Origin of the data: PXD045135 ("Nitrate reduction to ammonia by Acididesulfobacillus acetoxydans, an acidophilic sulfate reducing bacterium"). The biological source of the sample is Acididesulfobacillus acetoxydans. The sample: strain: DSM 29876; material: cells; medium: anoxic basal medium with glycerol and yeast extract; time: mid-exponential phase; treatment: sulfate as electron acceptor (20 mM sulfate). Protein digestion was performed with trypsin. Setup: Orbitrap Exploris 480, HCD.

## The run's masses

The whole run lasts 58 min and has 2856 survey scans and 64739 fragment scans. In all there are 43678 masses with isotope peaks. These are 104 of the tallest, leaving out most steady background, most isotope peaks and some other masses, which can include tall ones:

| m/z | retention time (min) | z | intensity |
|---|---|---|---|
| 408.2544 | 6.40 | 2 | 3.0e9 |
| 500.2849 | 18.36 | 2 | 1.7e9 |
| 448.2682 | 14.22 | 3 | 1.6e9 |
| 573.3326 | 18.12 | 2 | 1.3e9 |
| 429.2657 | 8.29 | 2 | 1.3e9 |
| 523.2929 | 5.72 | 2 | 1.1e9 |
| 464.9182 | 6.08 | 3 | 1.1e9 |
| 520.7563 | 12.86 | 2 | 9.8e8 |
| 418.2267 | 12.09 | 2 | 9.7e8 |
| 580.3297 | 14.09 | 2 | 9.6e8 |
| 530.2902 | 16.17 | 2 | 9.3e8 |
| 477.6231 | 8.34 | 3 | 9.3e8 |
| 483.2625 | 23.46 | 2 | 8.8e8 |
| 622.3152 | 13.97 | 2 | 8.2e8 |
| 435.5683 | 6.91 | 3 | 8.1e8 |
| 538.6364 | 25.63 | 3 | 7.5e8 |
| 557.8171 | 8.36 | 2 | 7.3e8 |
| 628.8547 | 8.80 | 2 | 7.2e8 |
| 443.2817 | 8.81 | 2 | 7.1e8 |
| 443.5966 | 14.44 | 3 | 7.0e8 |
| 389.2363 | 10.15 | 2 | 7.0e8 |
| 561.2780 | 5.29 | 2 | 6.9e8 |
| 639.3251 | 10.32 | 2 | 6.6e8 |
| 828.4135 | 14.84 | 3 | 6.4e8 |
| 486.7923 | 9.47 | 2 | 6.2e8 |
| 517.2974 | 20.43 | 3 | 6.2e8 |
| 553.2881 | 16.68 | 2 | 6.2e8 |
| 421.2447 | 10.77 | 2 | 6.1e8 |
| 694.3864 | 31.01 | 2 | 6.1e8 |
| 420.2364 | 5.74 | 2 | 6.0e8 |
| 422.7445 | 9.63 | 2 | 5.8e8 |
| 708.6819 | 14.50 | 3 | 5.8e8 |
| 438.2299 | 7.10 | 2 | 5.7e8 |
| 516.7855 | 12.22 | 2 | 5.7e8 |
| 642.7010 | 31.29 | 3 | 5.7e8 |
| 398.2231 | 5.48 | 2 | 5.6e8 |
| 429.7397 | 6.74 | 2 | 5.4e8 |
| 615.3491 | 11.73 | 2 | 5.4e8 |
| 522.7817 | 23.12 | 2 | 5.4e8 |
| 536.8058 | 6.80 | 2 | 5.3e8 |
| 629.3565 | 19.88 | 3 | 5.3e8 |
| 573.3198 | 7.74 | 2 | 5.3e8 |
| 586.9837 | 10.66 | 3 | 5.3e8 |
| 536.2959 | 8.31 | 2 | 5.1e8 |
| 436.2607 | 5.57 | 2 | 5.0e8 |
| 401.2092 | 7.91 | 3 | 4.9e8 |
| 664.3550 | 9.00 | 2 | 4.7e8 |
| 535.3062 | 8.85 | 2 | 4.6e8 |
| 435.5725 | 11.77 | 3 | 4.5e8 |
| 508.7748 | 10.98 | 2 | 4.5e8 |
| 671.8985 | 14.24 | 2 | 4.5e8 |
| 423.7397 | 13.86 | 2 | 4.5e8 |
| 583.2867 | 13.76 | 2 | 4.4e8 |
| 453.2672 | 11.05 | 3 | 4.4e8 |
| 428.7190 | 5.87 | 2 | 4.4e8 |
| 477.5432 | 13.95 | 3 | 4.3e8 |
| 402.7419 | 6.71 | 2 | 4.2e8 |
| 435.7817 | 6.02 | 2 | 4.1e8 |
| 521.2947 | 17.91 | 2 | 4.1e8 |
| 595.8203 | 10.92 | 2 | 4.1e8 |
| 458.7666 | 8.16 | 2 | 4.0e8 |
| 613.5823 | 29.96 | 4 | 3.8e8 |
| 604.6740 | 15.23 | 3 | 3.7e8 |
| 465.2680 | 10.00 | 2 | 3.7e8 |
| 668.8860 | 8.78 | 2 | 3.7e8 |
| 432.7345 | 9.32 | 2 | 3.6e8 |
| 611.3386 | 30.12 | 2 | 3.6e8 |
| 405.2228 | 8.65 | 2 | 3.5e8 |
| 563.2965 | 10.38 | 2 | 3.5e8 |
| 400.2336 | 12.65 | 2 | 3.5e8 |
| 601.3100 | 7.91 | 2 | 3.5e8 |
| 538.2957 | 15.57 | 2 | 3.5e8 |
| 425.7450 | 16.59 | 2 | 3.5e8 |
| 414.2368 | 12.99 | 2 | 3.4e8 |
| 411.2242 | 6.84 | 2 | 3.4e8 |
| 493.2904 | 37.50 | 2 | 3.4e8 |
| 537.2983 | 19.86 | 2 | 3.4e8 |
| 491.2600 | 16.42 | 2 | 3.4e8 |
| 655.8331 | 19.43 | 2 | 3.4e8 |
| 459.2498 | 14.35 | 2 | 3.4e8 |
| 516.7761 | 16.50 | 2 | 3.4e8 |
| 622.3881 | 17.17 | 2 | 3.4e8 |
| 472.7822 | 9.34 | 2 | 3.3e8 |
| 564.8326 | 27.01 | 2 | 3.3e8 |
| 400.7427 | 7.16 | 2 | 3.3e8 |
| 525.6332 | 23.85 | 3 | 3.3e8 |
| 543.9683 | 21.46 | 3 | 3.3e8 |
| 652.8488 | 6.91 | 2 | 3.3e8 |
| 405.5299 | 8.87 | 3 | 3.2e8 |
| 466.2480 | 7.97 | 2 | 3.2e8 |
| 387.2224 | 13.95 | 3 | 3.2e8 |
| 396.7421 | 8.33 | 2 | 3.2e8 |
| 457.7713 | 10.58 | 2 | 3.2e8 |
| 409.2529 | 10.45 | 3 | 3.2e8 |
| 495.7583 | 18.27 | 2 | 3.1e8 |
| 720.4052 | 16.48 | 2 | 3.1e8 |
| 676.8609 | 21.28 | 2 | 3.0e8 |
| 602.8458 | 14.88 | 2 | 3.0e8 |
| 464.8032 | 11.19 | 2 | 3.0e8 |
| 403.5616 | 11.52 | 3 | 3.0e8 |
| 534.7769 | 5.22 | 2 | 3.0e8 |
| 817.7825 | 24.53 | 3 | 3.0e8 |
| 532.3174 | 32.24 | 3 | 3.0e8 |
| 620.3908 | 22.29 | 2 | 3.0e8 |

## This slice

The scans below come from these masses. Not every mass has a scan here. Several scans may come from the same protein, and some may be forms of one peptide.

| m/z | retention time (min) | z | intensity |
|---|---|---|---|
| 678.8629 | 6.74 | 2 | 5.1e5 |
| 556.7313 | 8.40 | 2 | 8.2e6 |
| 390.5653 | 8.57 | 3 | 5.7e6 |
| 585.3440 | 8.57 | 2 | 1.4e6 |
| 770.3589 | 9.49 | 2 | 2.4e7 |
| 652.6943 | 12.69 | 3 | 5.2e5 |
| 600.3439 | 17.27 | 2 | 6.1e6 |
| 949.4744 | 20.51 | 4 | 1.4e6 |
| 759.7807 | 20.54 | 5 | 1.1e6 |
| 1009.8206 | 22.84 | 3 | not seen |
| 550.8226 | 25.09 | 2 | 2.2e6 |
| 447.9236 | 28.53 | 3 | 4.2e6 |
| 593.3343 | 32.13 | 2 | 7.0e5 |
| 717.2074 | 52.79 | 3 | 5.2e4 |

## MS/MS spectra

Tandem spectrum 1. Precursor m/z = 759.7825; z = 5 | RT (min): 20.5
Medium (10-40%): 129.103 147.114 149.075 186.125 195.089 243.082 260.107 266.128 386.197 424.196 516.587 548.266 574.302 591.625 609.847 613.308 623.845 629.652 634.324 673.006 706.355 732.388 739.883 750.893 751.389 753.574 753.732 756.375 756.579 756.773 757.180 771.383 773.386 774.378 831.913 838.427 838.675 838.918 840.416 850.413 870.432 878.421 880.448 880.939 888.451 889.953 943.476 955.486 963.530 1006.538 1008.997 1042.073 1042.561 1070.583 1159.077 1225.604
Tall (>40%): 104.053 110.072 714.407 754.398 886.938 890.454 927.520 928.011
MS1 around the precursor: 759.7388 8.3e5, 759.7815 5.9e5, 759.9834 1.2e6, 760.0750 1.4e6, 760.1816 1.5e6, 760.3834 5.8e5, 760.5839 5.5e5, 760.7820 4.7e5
Peptide: MQGKPVKYSQVTMSNVMLPQHANPSGNVHGGEIMK - strong, 90%
Marked peaks:
imm(M) 104.053
imm(H) 110.072
y1-H2O 129.103
y1 147.114
internal-GK 186.125
internal-HG 195.089
b2-NH3 243.082
b2 260.107
internal-QH 266.128
y7^2+ 386.197
y15^3+ 516.587
b10^2+ 574.302
y17^3+ 591.625
y12^2+ 613.308
b11^2+ 623.845
y6 634.324
y19^3+ 673.006
b13^2+ 739.883
p-NH3^5+ 756.375
p-NH3^5+ isotope 756.579
p-NH3^5+ 2nd isotope 756.773
y7 771.383
y15^2+ 774.378
b15-NH3^2+ 831.913
b15^2+ 840.416
y24^3+ 850.413
y17-NH3^2+ 878.421
b16-H2O^2+ 880.939
y17^2+ 886.938
b16^2+ 889.953
b16^2+ isotope 890.454
y18^2+ 943.476
b17^2+ 955.486
y19^2+ 1008.997
y22^2+ 1159.077
y12 1225.604

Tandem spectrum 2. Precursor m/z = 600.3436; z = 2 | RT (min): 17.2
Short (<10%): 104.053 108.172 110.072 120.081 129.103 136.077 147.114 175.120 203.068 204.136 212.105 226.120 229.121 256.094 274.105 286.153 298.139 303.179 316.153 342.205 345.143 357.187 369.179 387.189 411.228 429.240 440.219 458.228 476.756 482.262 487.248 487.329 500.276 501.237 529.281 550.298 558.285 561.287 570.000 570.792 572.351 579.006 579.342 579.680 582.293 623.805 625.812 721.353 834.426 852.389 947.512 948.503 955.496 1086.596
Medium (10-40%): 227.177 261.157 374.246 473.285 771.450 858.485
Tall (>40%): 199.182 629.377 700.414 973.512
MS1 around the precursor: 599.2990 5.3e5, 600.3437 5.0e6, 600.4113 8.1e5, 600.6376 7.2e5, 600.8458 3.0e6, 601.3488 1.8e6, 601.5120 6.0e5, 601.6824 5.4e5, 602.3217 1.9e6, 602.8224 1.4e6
Peptide: LIDSAAGVVAQR - very strong, 99%
Marked peaks:
y1 175.120
a2 199.182
internal-DS 203.068
b2 227.177
internal-ID 229.121
internal-DSA-H2O 256.094
internal-DSA 274.105
y2-NH3 286.153
internal-IDS-H2O 298.139
y2 303.179
internal-IDS 316.153
b3 342.205
internal-DSAA 345.143
y3-NH3 357.187
internal-IDSA 387.189
b4-H2O 411.228
b4 429.240
y4 473.285
b5-H2O 482.262
b5 500.276
y5 572.351
y6 629.377
y7 700.414
y8 771.450
y9 858.485
y10-H2O 955.496
y10 973.512
y11 1086.596
Further peaks fit a co-eluting peptide: RQAMAYMLDEDTVKK (3+), giving y1 147.114, b4 487.248, b5 558.285, b6 721.353, y7 834.426, b7 852.389, y8 947.512

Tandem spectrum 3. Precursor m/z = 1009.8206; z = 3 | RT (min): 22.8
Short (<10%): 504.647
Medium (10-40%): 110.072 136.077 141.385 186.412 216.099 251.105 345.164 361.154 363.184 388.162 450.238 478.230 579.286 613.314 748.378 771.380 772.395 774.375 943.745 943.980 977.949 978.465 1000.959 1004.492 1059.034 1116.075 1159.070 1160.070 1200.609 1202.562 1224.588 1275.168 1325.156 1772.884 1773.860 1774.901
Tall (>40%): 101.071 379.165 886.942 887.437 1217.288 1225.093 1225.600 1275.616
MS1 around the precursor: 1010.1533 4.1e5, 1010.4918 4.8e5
Against scan 1, the neutral mass is about 767.44 Da lighter. Shared peaks include that scan's y7, y12, y12^2+ and y15^2+.
Peptide: YSQVTMSNVMLPQ(+0.98)HANPSGNVHGGEIMK - weak, 55%; else YSQVTMSNVMLPQHAN(+0.98)PSGNVHGGEIMK - very weak, 30%
Same sequence; the site is what is uncertain.
Marked peaks, assuming the first:
imm(Q) 101.071
imm(H) 110.072
imm(Y) 136.077
internal-SQ 216.099
b2 251.105
internal-NVM 345.164
b3-H2O 361.154
b3 379.165
a4 450.238
b4 478.230
b5 579.286
y12^2+ 613.314
y7 771.380
y15^2+ 774.375
y17^2+ 887.437
y18^2+ 943.980
y20^2+ 1059.034
y21^2+ 1116.075
y23^2+ 1225.093
y12 1225.600
y24^2+ 1275.616
y25^2+ 1325.156
y17 1773.860

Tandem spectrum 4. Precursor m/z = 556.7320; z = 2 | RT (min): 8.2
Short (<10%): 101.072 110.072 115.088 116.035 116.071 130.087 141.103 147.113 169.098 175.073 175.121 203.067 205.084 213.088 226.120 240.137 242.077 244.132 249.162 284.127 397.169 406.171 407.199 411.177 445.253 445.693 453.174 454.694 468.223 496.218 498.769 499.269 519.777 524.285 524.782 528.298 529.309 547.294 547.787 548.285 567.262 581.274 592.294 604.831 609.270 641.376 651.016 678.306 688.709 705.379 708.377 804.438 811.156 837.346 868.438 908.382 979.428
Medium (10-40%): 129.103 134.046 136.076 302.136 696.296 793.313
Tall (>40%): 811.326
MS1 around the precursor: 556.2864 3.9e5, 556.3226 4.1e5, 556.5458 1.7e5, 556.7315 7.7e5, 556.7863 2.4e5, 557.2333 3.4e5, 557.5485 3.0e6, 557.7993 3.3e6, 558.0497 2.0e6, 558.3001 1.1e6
Peptide: DSGVHAEDPAD - very strong, 99%
Marked peaks:
imm(H) 110.072
y1-H2O 116.035
y1 134.046
internal-PA-CO 141.103
internal-PA 169.098
a2 175.073
b2 203.067
y2 205.084
internal-DP 213.088
b3-H2O 242.077
b6^2+ 284.127
y3 302.136
b8-H2O^2+ 397.169
b8^2+ 406.171
b9-H2O^2+ 445.693
internal-HAED 453.174
b9^2+ 454.694
a5 468.223
b5 496.218
b6 567.262
b7 696.296
b8-H2O 793.313
b8 811.326
b9 908.382
b10 979.428
Further peaks fit a co-eluting peptide: DKYLM(+15.99)AQAR (2+), giving y1 175.121, b2 244.132, y4 445.253, y5 592.294, y6 705.379, y7 868.438

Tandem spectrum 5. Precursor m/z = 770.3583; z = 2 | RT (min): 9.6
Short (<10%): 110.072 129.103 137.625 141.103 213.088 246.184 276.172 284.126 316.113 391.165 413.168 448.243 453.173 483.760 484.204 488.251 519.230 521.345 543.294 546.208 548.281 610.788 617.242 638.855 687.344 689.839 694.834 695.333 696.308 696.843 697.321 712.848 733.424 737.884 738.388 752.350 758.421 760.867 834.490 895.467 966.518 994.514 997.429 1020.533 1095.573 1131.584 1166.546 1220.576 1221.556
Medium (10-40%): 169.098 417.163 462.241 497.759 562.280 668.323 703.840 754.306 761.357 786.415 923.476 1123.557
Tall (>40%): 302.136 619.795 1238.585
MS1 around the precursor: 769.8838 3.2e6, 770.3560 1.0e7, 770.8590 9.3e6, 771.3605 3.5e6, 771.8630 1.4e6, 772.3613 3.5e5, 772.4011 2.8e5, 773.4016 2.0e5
Compared with scan 4, this peptide measures about 427.25 Da heavier. Shared peaks include that scan's y3. Moved by the same mass, divided by the ion's charge: that scan's b5 to 923.476 (b9 here), b6 to 994.514 (b10 here), b6^2+ to 497.759 (b10^2+ here), b7 to 1123.557 (b11 here), b8 to 1238.585 (b12 here).
Peptide: LSARDSGVHAEDPAD - very strong, 99%
Marked peaks:
imm(H) 110.072
internal-PA-CO 141.103
internal-PA 169.098
internal-DP 213.088
y3-H2O 284.126
y3 302.136
internal-AED 316.113
internal-AEDP 413.168
y4 417.163
internal-HAED 453.173
b9^2+ 462.241
b10^2+ 497.759
b5 543.294
y5 546.208
b11^2+ 562.280
b12-H2O^2+ 610.788
y6 617.242
b12^2+ 619.795
b13^2+ 668.323
b7 687.344
b14-H2O^2+ 694.834
b14-NH3^2+ 695.333
b14^2+ 703.840
y7 754.306
a8 758.421
p-H2O^2+ 761.357
b8 786.415
b9 923.476
a10 966.518
b10 994.514
y10 997.429
b11 1123.557
b12-H2O 1220.576
b12-NH3 1221.556
b12 1238.585

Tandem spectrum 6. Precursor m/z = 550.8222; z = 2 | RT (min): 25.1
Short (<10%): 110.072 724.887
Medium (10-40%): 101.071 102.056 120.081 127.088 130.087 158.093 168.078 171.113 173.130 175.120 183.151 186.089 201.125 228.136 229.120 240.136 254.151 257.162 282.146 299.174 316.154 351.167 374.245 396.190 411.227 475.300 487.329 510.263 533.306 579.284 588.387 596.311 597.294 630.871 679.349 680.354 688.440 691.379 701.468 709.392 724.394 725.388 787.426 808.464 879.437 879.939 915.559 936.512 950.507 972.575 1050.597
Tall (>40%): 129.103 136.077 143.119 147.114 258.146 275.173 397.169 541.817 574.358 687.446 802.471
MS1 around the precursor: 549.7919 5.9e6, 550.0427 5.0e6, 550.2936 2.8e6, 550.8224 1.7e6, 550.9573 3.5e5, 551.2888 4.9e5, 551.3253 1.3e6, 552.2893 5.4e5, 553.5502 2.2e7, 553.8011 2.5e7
Peptide: QGIDLSLVQK - very strong, 99%
Marked peaks:
a1 101.071
y1-H2O 129.103
y1-NH3 130.087
internal-GI-CO 143.119
y1 147.114
a2 158.093
b2-H2O 168.078
internal-GI 171.113
internal-LS-CO 173.130
b2 186.089
internal-LS 201.125
internal-VQ 228.136
internal-ID 229.120
y2-H2O 257.162
y2-NH3 258.146
y2 275.173
b3-NH3 282.146
b3 299.174
internal-DLS 316.154
y3 374.245
b4-H2O 396.190
y4 487.329
b5-NH3 510.263
p-H2O^2+ 541.817
y5 574.358
b6-H2O 596.311
b6-NH3 597.294
y6 687.446
b7-H2O 709.392
y7 802.471
b8-H2O 808.464
y8 915.559
y9 972.575
Further peaks fit a co-eluting peptide: KYVPLGEYLLTAKR (3+), giving y1 175.120, y4 475.300, y5 588.387, y6 701.468, b8 950.507, y9 1050.597

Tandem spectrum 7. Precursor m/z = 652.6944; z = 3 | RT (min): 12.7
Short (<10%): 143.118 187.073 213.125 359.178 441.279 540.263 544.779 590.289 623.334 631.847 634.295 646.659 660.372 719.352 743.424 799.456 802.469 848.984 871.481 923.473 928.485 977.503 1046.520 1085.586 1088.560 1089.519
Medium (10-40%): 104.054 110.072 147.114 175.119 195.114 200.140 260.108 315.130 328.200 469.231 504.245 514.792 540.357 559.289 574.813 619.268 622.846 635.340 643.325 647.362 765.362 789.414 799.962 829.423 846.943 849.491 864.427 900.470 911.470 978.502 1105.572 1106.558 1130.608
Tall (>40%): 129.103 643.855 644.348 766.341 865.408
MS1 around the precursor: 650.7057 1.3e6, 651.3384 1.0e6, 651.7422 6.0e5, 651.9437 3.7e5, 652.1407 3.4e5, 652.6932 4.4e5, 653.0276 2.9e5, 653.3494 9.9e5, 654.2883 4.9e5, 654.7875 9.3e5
Peptide: MQVLKEAAGPENAQTLKK - strong, 90%
Marked peaks:
imm(M) 104.054
y1-H2O 129.103
y1 147.114
b2 260.108
b3 359.178
y9^2+ 514.792
y15^2+ 799.456
y15^2+ isotope 799.962
y7 802.469
y16^2+ 848.984
y16^2+ isotope 849.491
b8 871.481
b9-NH3 911.470
b9 928.485
y10 1085.586
Further peaks fit a co-eluting peptide: AKQIVFNEEAR (2+), giving y1 175.119, b2 200.140, b3 328.200, y4 504.245, b5 540.357, y7 864.427, y8 977.503, y9 1105.572

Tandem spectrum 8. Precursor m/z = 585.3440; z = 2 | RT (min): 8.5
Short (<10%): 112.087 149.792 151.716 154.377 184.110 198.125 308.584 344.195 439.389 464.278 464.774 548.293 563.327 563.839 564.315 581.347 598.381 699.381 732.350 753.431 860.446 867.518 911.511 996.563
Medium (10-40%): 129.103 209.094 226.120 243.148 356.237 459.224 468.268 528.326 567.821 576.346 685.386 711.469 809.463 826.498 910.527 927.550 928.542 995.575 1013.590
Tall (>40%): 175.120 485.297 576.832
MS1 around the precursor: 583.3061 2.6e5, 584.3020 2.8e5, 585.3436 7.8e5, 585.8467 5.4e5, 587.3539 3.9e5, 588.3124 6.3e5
Peptide: NKTDLLPGRR - very strong, 99%
Marked peaks:
imm(R-NH3) 112.087
y1 175.120
b2-NH3 226.120
b2 243.148
b3 344.195
y6^2+ 356.237
b4 459.224
y8^2+ 464.278
y4-NH3 468.268
y4 485.297
y9^2+ 528.326
p-H2O^2+ 576.346
p-NH3^2+ 576.832
y5-NH3 581.347
y5 598.381
b6 685.386
y6 711.469
y7-NH3 809.463
y7 826.498
y8-NH3 910.527
y8 927.550
b9 995.575

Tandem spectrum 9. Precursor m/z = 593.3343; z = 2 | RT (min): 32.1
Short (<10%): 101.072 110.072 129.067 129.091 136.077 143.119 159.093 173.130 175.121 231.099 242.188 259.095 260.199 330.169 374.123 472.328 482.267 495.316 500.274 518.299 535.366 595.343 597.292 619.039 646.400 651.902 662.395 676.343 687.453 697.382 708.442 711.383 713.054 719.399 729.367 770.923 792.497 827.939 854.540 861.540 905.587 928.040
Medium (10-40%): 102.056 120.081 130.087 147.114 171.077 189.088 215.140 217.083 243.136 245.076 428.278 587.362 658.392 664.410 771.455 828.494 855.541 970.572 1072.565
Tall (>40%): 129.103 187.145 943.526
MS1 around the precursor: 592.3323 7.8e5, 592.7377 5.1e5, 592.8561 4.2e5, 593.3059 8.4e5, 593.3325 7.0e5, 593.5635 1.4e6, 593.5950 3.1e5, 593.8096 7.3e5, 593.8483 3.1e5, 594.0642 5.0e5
Peptide: IEDGIADLLAR - very strong, 99%
Marked peaks:
imm(E) 102.056
y1 175.121
a2 215.140
b2 243.136
a3 330.169
y4 472.328
y5 587.362
y6 658.392
y8 828.494
y9 943.526
y10 1072.565

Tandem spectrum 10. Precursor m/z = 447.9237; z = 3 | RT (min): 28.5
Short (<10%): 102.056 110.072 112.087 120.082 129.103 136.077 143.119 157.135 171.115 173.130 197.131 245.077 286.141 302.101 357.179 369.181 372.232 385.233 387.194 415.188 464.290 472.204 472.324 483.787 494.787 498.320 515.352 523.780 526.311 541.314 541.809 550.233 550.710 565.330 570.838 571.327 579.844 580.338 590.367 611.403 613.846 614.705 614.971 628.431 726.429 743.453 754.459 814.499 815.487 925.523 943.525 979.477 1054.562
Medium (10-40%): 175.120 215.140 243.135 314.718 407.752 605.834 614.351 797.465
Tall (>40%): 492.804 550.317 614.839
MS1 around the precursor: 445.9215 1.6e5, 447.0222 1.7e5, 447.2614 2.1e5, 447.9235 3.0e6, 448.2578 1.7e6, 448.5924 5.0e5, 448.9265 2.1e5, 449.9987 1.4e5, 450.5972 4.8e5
Relative to scan 9, the neutral mass is about 156.10 Da heavier. The peaks in common include that scan's b2 and y1. Shifted by that mass: that scan's y4 to 628.431 (y5 here), y5 to 743.453 (y6 here), y6 to 814.499 (y7 here).
Peptide: IEDGIADLLARR - very strong, 99%
Marked peaks:
imm(E) 102.056
imm(R-NH3) 112.087
internal-GI-CO 143.119
internal-GI 171.115
y1 175.120
a2 215.140
b2 243.135
internal-ED 245.077
internal-DGI 286.141
internal-EDG 302.101
y5^2+ 314.718
internal-DGIA 357.179
y6^2+ 372.232
y3-NH3 385.233
y7^2+ 407.752
b4 415.188
y8^2+ 464.290
y9^2+ 492.804
y4-NH3 498.320
y10-H2O^2+ 541.314
y10-NH3^2+ 541.809
y10^2+ 550.317
y11-H2O^2+ 605.834
y5-NH3 611.403
y11^2+ 614.839
y5 628.431
y6-NH3 726.429
y6 743.453
y7-NH3 797.465
y7 814.499

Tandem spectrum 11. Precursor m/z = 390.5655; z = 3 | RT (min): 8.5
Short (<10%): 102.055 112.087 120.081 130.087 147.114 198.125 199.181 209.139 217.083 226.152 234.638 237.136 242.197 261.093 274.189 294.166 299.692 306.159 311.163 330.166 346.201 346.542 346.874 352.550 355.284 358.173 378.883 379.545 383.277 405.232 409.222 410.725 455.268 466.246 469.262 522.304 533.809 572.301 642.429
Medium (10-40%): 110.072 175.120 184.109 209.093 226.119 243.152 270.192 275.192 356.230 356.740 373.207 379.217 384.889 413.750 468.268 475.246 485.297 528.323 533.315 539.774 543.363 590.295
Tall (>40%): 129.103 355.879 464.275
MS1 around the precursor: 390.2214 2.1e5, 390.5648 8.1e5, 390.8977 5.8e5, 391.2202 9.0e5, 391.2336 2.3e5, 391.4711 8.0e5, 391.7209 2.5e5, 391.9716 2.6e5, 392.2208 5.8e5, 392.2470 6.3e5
Same neutral mass as scan 8, at another charge and at about the same time. Recurring here: that scan's y1, y4, y8^2+ and y9^2+.
Peptide: NKTDLLPGRR - very strong, 99%
Marked peaks:
imm(R-NH3) 112.087
y1 175.120
internal-TD 217.083
b2-NH3 226.119
y4-NH3^2+ 234.638
y4^2+ 243.152
y5^2+ 299.692
internal-TDL 330.166
y9^3+ 352.550
p-NH3^3+ 384.889
y7-NH3^2+ 405.232
y7^2+ 413.750
y8-H2O^2+ 455.268
y8^2+ 464.275
y4-NH3 468.268
y4 485.297
y9^2+ 528.323
b5 572.301

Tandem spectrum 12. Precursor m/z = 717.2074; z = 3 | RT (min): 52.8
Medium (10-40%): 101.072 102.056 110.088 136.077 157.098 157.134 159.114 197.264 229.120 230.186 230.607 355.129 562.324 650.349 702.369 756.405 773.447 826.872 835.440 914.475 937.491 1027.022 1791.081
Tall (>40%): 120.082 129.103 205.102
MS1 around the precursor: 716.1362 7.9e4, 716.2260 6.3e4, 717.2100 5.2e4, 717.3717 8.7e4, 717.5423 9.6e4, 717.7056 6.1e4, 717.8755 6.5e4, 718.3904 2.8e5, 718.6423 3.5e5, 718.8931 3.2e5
Peptide: no peptide assigned

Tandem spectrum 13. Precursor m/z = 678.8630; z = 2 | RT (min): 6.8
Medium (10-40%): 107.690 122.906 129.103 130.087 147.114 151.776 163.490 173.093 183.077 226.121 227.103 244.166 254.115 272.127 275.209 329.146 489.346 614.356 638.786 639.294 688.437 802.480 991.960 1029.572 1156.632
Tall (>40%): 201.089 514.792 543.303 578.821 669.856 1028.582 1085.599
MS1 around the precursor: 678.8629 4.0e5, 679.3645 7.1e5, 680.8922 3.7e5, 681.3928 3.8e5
Compared with scan 7, the neutral mass is about 599.35 Da lighter. Recurring here: that scan's y1, y7, y9^2+ and y10. Shifted by that mass: that scan's b8 to 272.127 (b3 here).
Peptide: EAAGPENAQTLKK - very strong, 99%
Marked peaks:
y1-H2O 129.103
y1-NH3 130.087
y1 147.114
a2 173.093
b2-H2O 183.077
b2 201.089
internal-AGP 226.121
internal-PE 227.103
b3-H2O 254.115
b3 272.127
y2 275.209
b4 329.146
y4 489.346
y9^2+ 514.792
y10^2+ 543.303
y11^2+ 578.821
p-H2O^2+ 669.856
y6 688.437
y7 802.480
y9 1028.582
y10 1085.599
y11 1156.632

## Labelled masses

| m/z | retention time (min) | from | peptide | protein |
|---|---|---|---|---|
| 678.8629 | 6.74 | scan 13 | EAAGPENAQTLKK | endopeptidase La (A0A8S0WL26) |
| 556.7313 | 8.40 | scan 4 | DSGVHAEDPAD | Putative regulatory protein DEACI_0134 (A0A8S0WQS7) |
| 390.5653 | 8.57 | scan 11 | NKTDLLPGRR | mnmE |
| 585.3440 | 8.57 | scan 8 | NKTDLLPGRR | mnmE |
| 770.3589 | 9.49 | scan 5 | LSARDSGVHAEDPAD | Putative regulatory protein DEACI_0134 (A0A8S0WQS7) |
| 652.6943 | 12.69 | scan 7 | MQVLKEAAGPENAQTLKK | endopeptidase La (A0A8S0WL26) |
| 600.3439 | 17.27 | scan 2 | LIDSAAGVVAQR | Acyl-CoA hydrolase (A0A8S0WEL1) |
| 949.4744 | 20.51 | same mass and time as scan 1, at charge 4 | MQGKPVKYSQVTMSNVMLPQHANPSGNVHGGEIMK | Acyl-CoA hydrolase (A0A8S0WEL1) |
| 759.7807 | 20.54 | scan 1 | MQGKPVKYSQVTMSNVMLPQHANPSGNVHGGEIMK | Acyl-CoA hydrolase (A0A8S0WEL1) |
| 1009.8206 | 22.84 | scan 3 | YSQVTMSNVMLPQ(+0.98)HANPSGNVHGGEIMK (site uncertain) | Acyl-CoA hydrolase (A0A8S0WEL1) |
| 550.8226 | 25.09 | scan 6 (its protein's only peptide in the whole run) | QGIDLSLVQK | Amino acid permease-associated region (A0A8S0WF30) (rests on one peptide) |
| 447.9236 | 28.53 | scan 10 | IEDGIADLLARR | endopeptidase La (A0A8S0WL26) |
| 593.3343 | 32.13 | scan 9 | IEDGIADLLAR | endopeptidase La (A0A8S0WL26) |
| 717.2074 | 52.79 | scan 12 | unknown | - |

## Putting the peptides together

- Scans 1, 2 and 3: 3 peptides of Acyl-CoA hydrolase (DEACI_0894, A0A8S0WEL1). These scans cover residues 1-47 of its 164 residues.
- Scans 4 and 5: 2 peptides of Putative regulatory protein DEACI_0134 (DEACI_0134, A0A8S0WQS7). These scans cover residues 77-91 of its 91 residues.
- Scans 7, 9, 10 and 13: 4 peptides of endopeptidase La (DEACI_0412, A0A8S0WL26). These scans cover residues 92-103 and 130-147 of its 629 residues.